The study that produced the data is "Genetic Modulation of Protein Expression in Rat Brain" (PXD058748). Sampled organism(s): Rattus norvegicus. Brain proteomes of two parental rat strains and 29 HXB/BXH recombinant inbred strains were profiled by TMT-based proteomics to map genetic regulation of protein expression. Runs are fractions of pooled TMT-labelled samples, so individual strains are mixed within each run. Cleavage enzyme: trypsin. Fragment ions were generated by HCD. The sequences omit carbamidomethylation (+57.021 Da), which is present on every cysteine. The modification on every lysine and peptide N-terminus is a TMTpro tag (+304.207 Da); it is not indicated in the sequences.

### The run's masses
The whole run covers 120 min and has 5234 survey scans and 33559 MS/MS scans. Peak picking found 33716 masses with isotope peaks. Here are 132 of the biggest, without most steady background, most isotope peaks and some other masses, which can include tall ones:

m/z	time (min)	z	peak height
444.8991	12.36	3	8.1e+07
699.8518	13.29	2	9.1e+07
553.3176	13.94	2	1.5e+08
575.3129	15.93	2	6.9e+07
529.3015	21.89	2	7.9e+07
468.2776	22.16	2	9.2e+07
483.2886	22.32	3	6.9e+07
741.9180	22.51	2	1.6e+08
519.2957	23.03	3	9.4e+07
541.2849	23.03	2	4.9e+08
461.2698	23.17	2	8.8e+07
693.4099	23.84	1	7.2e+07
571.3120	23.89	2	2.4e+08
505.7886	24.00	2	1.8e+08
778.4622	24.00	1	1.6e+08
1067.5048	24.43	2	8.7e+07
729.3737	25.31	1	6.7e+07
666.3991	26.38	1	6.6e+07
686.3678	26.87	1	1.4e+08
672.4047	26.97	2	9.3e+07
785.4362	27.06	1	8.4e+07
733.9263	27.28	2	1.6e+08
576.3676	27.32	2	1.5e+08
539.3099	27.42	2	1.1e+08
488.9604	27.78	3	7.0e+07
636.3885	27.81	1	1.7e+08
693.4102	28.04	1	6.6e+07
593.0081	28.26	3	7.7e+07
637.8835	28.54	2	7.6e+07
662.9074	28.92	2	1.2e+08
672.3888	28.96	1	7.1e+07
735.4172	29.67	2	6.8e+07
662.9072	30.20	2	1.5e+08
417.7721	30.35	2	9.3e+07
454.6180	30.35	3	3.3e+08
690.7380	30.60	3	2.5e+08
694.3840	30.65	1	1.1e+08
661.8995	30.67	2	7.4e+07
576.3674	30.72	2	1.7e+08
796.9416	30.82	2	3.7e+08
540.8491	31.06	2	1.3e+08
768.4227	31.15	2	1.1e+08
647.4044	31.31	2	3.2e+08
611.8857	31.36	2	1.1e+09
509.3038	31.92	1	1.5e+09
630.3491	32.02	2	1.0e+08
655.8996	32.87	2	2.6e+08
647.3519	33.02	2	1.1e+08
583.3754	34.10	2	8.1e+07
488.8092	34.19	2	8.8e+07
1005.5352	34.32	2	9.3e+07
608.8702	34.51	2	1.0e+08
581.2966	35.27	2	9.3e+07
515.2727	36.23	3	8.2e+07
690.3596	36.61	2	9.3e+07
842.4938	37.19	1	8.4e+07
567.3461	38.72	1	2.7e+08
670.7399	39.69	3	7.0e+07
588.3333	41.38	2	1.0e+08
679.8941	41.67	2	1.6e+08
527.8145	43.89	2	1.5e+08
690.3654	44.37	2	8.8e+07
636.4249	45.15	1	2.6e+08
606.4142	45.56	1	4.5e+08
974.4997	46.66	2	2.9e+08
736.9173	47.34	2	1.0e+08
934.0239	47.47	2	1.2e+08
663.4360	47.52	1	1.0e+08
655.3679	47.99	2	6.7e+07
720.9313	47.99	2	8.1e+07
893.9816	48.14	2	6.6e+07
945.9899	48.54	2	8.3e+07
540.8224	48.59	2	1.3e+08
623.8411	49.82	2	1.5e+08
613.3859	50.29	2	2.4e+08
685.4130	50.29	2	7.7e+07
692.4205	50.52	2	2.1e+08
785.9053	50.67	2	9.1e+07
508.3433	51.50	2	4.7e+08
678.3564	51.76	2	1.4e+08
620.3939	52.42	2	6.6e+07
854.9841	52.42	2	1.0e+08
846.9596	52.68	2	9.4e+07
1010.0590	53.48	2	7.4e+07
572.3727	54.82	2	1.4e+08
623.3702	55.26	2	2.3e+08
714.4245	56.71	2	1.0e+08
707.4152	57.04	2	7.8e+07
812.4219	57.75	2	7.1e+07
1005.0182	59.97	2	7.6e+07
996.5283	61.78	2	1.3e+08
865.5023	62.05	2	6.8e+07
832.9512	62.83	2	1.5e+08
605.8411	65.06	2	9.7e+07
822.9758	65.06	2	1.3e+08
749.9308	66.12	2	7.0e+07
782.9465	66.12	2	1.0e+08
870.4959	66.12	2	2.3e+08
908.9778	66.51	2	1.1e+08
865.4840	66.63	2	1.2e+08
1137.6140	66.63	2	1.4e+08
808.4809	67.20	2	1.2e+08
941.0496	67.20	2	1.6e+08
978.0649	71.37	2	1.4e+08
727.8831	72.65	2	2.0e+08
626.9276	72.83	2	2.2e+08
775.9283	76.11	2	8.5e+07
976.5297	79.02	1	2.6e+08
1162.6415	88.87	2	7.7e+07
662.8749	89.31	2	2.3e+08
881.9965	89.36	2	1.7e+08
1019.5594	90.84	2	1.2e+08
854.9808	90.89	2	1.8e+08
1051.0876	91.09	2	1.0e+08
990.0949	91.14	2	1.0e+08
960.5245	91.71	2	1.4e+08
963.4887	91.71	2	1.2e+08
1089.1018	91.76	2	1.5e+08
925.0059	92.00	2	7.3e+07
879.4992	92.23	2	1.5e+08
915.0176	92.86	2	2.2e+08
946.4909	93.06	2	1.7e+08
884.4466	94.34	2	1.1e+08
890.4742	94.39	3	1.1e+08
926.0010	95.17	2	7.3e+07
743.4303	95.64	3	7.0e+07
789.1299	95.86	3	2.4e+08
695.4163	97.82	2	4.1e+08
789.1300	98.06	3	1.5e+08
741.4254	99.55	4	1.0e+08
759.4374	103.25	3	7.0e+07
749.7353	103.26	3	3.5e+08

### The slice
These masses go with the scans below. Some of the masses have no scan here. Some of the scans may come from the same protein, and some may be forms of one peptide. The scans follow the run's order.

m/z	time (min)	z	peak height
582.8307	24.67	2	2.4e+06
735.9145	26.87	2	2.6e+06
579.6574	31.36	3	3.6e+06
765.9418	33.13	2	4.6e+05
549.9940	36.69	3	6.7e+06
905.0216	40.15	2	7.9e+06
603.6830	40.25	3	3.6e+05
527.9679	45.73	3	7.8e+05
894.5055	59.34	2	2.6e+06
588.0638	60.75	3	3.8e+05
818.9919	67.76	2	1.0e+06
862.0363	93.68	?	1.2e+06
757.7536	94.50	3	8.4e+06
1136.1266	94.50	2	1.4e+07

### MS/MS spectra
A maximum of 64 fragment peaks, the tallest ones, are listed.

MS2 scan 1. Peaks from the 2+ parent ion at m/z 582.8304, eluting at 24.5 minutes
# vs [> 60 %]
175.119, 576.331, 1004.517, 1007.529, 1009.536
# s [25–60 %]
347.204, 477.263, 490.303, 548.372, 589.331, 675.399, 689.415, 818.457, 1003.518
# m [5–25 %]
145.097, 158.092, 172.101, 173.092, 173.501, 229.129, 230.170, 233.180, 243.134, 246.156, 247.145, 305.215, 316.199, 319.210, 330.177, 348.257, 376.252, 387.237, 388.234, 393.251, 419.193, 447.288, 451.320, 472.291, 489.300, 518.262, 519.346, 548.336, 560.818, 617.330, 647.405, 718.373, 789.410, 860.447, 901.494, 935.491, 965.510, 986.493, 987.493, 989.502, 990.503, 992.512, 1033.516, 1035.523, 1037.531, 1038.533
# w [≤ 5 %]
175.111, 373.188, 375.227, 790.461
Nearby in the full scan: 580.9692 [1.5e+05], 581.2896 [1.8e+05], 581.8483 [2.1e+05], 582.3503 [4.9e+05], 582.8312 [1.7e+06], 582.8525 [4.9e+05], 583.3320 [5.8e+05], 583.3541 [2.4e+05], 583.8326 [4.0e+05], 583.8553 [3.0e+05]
Annotated peaks: 175.12 = y1 | 246.16 = y2 | 347.20 = y3 | 589.33 = y5 | 718.37 = y6 | 789.41 = y7 | 376.25 = b1 | 447.29 = b2 | 576.33 = b3 | 689.42 = b4 | 818.46 = b5 | 158.09 = y1-NH3 | 229.13 = y2-NH3 | 330.18 = y3-NH3 | 901.49 = b6-H2O | 348.26 = a1 | 548.34 = a3 | 790.46 = a5 | 305.22 = cleaved tag
Interpretation: AAELETAR (confidence 0.99)
From: F-box protein 41 (Fbxo41, A0A0G2K9A9)

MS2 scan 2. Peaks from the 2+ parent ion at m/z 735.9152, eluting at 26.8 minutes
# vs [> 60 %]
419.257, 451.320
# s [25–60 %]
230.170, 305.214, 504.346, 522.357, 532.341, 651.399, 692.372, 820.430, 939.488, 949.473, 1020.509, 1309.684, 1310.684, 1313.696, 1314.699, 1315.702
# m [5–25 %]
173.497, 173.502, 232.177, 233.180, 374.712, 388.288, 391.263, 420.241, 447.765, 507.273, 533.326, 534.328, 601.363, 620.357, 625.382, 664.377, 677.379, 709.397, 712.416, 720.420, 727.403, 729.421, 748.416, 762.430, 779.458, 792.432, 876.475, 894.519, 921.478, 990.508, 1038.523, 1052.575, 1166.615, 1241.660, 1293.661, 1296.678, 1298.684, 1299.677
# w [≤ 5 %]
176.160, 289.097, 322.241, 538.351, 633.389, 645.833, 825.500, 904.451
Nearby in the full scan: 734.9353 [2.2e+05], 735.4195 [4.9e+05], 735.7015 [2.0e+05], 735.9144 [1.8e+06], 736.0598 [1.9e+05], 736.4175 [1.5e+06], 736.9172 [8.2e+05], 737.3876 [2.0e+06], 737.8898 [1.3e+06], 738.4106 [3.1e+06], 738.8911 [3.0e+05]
Annotated peaks: 451.32 = y1 | 522.36 = y2 | 651.40 = y3 | 779.46 = y4 | 939.49 = y5 | 1052.58 = y6 | 419.26 = b1 | 532.34 = b2 | 692.37 = b3 | 820.43 = b4 | 949.47 = b5 | 1020.51 = b6 | 633.39 = y3-H2O | 762.43 = y4-NH3 | 921.48 = y5-H2O | 391.26 = a1 | 504.35 = a2 | 664.38 = a3 | 792.43 = a4 | 727.40 = prec-NH3++ | 289.10 = int CQ | 305.21 = cleaved tag
Interpretation: NICQEAK (confidence 0.99)
From: Clustered mitochondria protein homolog (Cluh, A0A0U1RRV5)

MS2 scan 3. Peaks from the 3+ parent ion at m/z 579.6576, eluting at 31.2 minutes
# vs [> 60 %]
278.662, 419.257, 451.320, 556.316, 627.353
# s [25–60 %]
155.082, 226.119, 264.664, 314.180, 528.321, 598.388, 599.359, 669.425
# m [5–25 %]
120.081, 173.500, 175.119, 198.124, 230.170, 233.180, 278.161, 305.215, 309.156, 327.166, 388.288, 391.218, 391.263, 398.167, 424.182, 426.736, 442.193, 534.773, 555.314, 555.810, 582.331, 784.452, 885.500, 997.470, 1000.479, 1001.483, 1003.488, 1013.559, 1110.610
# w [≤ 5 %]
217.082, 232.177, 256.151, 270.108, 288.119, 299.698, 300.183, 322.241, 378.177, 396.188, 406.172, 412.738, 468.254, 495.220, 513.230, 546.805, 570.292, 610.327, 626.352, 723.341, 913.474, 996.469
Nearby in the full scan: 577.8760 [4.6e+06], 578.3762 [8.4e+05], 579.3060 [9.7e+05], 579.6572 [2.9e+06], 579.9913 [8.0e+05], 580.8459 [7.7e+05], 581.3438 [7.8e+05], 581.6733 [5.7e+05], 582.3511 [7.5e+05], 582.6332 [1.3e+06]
Annotated peaks: 451.32 = y1 | 598.39 = y2 | 299.70 = y2++ | 669.43 = y3 | 784.45 = y4 | 885.50 = y5 | 1013.56 = y7 | 1110.61 = y8 | 555.81 = y8++ | 419.26 = b1 | 556.32 = b2 | 278.66 = b2++ | 627.35 = b3 | 314.18 = b3++ | 391.22 = b5++ | 426.74 = b6++ | 534.77 = b8++ | 570.29 = b9++ | 546.81 = y8-H2O++ | 610.33 = b3-NH3 | 468.25 = b7-H2O++ | 391.26 = a1 | 528.32 = a2 | 599.36 = a3 | 155.08 = int PG | 217.08 = int TD | 226.12 = int APG | 270.11 = int ATD-H2O | 288.12 = int ATD | 327.17 = int PGAT | 442.19 = int PGATD | 513.23 = int PGATDA | 120.08 = immonium F | 305.22 = cleaved tag
Interpretation: NHAPGATDAFK (confidence 0.99)
From: DnaJ homolog subfamily B member 14 (Dnajb14, A6HW09)

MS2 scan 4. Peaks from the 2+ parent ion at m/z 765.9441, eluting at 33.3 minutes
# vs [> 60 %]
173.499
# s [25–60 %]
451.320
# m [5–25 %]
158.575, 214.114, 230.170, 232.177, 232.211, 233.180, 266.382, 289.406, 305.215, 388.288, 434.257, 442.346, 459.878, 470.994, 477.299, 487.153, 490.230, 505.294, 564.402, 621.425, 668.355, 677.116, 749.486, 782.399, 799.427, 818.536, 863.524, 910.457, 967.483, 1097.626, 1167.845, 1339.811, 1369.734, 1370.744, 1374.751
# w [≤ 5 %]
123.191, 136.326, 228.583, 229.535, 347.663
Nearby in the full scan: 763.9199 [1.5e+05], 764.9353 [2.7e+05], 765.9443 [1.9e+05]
Annotated peaks: 451.32 = y1 | 564.40 = y2 | 621.43 = y3 | 749.49 = y4 | 863.52 = y5 | 1097.63 = y7 | 434.26 = b1 | 505.29 = b2 | 668.36 = b3 | 782.40 = b4 | 910.46 = b5 | 967.48 = b6 | 477.30 = a2 | 305.22 = cleaved tag
Interpretation: EAYNQGLK (confidence 0.99)
From: Pre-mRNA-processing factor 6 (Prpf6, A1A5S1)

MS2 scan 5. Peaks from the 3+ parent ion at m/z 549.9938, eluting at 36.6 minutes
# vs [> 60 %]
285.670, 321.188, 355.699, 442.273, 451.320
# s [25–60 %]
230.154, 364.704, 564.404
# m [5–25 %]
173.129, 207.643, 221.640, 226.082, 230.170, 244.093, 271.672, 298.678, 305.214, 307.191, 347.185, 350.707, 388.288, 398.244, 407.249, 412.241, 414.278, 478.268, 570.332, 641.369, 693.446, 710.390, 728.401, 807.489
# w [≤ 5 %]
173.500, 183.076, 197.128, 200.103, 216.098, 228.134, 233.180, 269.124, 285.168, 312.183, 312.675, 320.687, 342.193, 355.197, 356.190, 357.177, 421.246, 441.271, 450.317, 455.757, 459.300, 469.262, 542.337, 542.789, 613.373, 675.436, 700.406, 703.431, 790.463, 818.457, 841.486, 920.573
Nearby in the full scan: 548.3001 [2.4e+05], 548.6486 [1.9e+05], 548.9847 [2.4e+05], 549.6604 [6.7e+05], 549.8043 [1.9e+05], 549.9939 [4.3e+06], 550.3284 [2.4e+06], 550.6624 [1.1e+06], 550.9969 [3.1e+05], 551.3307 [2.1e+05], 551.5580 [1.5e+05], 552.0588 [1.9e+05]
Annotated peaks: 451.32 = y1 | 564.40 = y2 | 693.45 = y3 | 807.49 = y4 | 920.57 = y5 | 442.27 = b1 | 221.64 = b1++ | 570.33 = b2 | 285.67 = b2++ | 641.37 = b3 | 321.19 = b3++ | 728.40 = b4 | 364.70 = b4++ | 841.49 = b5 | 421.25 = b5++ | 478.27 = b6++ | 542.79 = b7++ | 675.44 = y3-H2O | 790.46 = y4-NH3 | 312.18 = b3-H2O++ | 312.68 = b3-NH3++ | 710.39 = b4-H2O | 355.70 = b4-H2O++ | 356.19 = b4-NH3++ | 412.24 = b5-H2O++ | 469.26 = b6-H2O++ | 414.28 = a1 | 542.34 = a2 | 613.37 = a3 | 700.41 = a4 | 200.10 = int QA | 216.10 = int NE-CO | 226.08 = int NE-H2O | 228.13 = int IN | 244.09 = int NE | 357.18 = int INE | 305.21 = cleaved tag
Interpretation: HQASINELK (confidence 0.99)
From: Band 4.1-like protein 1 (Epb41l1, Q9WTP0)

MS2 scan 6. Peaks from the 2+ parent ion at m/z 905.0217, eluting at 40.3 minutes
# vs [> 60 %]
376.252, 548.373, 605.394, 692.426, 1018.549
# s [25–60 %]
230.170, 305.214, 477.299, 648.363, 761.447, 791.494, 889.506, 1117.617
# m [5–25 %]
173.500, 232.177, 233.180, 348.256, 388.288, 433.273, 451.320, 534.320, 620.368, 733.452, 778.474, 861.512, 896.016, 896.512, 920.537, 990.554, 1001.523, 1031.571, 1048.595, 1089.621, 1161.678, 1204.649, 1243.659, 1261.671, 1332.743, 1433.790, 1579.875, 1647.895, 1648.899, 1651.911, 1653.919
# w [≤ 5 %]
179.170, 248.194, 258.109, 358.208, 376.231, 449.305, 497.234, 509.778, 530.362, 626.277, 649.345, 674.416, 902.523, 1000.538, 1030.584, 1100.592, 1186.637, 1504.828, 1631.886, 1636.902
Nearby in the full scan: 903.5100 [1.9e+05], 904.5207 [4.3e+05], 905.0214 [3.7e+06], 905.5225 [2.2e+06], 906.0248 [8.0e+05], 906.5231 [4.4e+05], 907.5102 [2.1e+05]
Annotated peaks: 451.32 = y1 | 548.37 = y2 | 605.39 = y3 | 692.43 = y4 | 791.49 = y5 | 920.54 = y6 | 1048.60 = y7 | 1161.68 = y8 | 1332.74 = y10 | 1433.79 = y11 | 376.25 = b1 | 477.30 = b2 | 534.32 = b3 | 648.36 = b4 | 761.45 = b5 | 889.51 = b6 | 1018.55 = b7 | 1117.62 = b8 | 1204.65 = b9 | 1261.67 = b10 | 530.36 = y2-H2O | 674.42 = y4-H2O | 902.52 = y6-H2O | 1030.58 = y7-H2O | 1031.57 = y7-NH3 | 1000.54 = b7-H2O | 1001.52 = b7-NH3 | 1100.59 = b8-NH3 | 1186.64 = b9-H2O | 1243.66 = b10-H2O | 348.26 = a1 | 449.31 = a2 | 620.37 = a4 | 733.45 = a5 | 861.51 = a6 | 990.55 = a7 | 1089.62 = a8 | 896.02 = prec-H2O++ | 896.51 = prec-NH3++ | 258.11 = int QE | 305.21 = cleaved tag
Interpretation: ATGNLQEVSGPK (confidence 0.99)
From: Oxidation resistance protein 1 (Oxr1, Q4V8B0)

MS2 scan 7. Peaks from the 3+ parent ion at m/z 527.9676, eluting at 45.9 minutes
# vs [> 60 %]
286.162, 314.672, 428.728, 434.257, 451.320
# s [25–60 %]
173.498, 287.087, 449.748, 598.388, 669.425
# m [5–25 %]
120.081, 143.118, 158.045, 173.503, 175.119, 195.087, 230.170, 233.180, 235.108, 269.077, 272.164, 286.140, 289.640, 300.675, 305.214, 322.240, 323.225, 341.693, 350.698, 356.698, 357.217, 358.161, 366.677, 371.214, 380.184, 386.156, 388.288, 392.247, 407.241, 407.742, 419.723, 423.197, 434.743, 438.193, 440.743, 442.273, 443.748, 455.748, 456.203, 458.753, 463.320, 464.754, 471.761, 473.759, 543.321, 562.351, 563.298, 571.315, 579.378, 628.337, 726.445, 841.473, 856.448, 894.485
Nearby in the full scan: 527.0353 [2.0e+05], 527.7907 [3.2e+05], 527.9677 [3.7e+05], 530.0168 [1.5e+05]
Annotated peaks: 451.32 = y1 | 579.38 = y2 | 726.45 = y3 | 841.47 = y4 | 434.26 = b1 | 571.32 = b2 | 286.16 = b2++ | 628.34 = b3 | 314.67 = b3++ | 371.21 = b4++ | 856.45 = b5 | 428.73 = b5++ | 562.35 = y2-NH3 | 419.72 = b5-H2O++ | 543.32 = a2 | 195.09 = int HG | 286.14 = int GLD | 423.20 = int HGLD | 120.08 = immonium F | 305.21 = cleaved tag
Interpretation: EHGLDFQK (confidence 0.99)
From: Phosphomevalonate kinase (Pmvk, F7FJH6)

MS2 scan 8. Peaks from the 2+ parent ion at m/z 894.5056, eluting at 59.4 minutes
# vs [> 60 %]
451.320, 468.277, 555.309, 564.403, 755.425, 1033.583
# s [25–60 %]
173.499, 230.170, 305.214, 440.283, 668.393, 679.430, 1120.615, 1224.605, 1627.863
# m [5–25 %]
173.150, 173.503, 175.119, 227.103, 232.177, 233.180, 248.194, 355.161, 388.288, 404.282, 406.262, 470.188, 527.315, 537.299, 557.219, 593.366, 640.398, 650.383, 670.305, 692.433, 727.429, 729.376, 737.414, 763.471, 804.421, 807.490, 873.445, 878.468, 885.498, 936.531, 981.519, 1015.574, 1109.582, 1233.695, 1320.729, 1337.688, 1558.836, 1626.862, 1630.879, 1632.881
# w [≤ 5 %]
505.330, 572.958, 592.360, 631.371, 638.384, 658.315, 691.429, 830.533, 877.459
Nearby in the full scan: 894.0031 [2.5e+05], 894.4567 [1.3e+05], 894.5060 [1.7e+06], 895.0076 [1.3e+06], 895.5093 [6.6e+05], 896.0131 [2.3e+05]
Annotated peaks: 451.32 = y1 | 564.40 = y2 | 679.43 = y3 | 807.49 = y4 | 936.53 = y5 | 1033.58 = y6 | 1120.62 = y7 | 1233.70 = y8 | 1320.73 = y9 | 468.28 = b1 | 555.31 = b2 | 668.39 = b3 | 755.43 = b4 | 981.52 = b6 | 1109.58 = b7 | 1224.61 = b8 | 1337.69 = b9 | 1015.57 = y6-H2O | 537.30 = b2-H2O | 650.38 = b3-H2O | 737.41 = b4-H2O | 440.28 = a1 | 527.32 = a2 | 640.40 = a3 | 727.43 = a4 | 885.50 = prec-H2O++ | 227.10 = int PE | 355.16 = int PEQ | 470.19 = int PEQD | 305.21 = cleaved tag
Interpretation: YSLSPEQDIK (confidence 0.99)
From: Acyl-CoA thioesterase 9 (Acot9, F7ETS0)

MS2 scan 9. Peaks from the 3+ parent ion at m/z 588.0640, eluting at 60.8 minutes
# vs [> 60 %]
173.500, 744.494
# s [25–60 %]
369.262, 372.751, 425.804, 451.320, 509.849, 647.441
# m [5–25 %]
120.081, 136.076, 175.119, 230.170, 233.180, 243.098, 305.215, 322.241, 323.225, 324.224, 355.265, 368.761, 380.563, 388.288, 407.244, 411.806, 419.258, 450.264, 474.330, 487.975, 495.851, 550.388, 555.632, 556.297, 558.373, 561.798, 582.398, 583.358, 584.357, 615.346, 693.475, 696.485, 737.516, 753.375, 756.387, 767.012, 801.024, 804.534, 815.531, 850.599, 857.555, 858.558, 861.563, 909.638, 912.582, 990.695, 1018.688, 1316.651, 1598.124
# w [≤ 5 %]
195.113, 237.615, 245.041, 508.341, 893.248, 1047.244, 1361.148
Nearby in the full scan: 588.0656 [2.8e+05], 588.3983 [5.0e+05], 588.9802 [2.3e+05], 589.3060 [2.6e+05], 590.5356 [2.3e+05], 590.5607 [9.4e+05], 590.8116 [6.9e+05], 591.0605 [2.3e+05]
Annotated peaks: 451.32 = y1 | 550.39 = y2 | 647.44 = y3 | 324.22 = y3++ | 744.49 = y4 | 372.75 = y4++ | 815.53 = y5 | 912.58 = y6 | 737.52 = b1 | 369.26 = b1++ | 850.60 = b2 | 425.80 = b2++ | 474.33 = b3++ | 1018.69 = b4 | 509.85 = b4++ | 558.37 = b5++ | 990.70 = a4 | 195.11 = int PP | 305.22 = cleaved tag
Interpretation: KLPAPPVK (confidence 0.99)
From: Rab effector MyRIP (Myrip, Q7TNY7)

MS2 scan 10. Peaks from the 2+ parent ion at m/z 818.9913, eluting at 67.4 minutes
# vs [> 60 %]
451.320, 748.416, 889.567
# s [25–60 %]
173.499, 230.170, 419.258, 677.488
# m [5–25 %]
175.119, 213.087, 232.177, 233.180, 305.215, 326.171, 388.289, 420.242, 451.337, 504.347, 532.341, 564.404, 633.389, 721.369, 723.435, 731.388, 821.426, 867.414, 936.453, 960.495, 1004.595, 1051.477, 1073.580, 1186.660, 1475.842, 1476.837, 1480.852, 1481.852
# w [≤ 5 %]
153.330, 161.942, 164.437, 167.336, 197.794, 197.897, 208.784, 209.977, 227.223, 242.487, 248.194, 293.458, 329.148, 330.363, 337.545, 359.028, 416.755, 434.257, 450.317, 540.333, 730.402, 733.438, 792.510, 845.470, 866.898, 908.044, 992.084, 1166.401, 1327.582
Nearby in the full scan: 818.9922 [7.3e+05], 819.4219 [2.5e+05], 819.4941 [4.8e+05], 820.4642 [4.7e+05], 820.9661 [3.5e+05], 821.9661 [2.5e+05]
Annotated peaks: 451.32 = y1 | 564.40 = y2 | 677.49 = y3 | 792.51 = y4 | 889.57 = y5 | 1004.60 = y6 | 419.26 = b1 | 532.34 = b2 | 633.39 = b3 | 748.42 = b4 | 845.47 = b5 | 960.50 = b6 | 1073.58 = b7 | 1186.66 = b8 | 730.40 = b4-H2O | 731.39 = b4-NH3 | 504.35 = a2 | 213.09 = int DP | 326.17 = int PDL | 305.22 = cleaved tag
Interpretation: NLTDPDLIK (confidence 0.99)
From: LYR motif-containing protein 1 (Lyrm1, B2RYU8)

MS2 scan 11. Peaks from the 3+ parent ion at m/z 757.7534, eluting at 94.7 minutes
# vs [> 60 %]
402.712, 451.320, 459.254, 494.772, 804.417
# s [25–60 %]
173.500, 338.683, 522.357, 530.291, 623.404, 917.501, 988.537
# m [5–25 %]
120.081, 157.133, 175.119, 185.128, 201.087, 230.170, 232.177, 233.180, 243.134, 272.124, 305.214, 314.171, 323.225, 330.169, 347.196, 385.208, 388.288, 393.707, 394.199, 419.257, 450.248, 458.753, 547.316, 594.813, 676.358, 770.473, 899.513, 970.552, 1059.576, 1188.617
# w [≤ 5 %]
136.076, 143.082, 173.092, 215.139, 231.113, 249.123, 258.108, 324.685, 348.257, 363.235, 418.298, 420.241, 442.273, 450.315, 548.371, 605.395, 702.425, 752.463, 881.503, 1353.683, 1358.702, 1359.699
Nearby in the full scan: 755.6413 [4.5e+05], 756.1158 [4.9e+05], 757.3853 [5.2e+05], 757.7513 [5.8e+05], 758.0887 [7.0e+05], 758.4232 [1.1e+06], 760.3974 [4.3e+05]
Annotated peaks: 451.32 = y1 | 522.36 = y2 | 623.40 = y3 | 770.47 = y4 | 899.51 = y5 | 970.55 = y6 | 419.26 = b1 | 547.32 = b2 | 676.36 = b3 | 804.42 = b4 | 917.50 = b5 | 988.54 = b6 | 1059.58 = b7 | 1188.62 = b8 | 605.40 = y3-H2O | 752.46 = y4-H2O | 881.50 = y5-H2O | 530.29 = b2-NH3 | 143.08 = int AA | 157.13 = int LA-CO | 173.09 = int TA | 185.13 = int LA | 201.09 = int AE | 215.14 = int EL-CO | 231.11 = int FT-H2O | 243.13 = int EL | 249.12 = int FT | 258.11 = int QE | 272.12 = int AAE | 314.17 = int AEL | 385.21 = int LAAE | 120.08 = immonium F | 305.21 = cleaved tag
Interpretation: NQEQLAAELAEFTAK (confidence 0.99)
From: Radixin (Rdx, Q5PQK5)

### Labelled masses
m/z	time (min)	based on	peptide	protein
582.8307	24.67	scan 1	AAELETAR	Fbxo41
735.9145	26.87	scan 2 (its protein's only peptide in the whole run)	NICQEAK	Cluh (rests on one peptide)
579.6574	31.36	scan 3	NHAPGATDAFK	Dnajb14
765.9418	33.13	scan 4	EAYNQGLK	Prpf6
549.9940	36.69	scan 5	HQASINELK	Epb41l1
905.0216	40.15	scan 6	ATGNLQEVSGPK	Oxr1
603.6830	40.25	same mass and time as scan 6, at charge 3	ATGNLQEVSGPK	Oxr1
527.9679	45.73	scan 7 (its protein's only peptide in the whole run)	EHGLDFQK	Pmvk (rests on one peptide)
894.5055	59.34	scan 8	YSLSPEQDIK	Acot9
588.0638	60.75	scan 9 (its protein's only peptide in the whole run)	KLPAPPVK	Myrip (rests on one peptide)
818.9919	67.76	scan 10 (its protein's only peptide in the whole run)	NLTDPDLIK	Lyrm1 (rests on one peptide)
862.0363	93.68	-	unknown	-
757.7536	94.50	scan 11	NQEQLAAELAEFTAK	Rdx
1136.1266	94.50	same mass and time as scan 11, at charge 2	NQEQLAAELAEFTAK	Rdx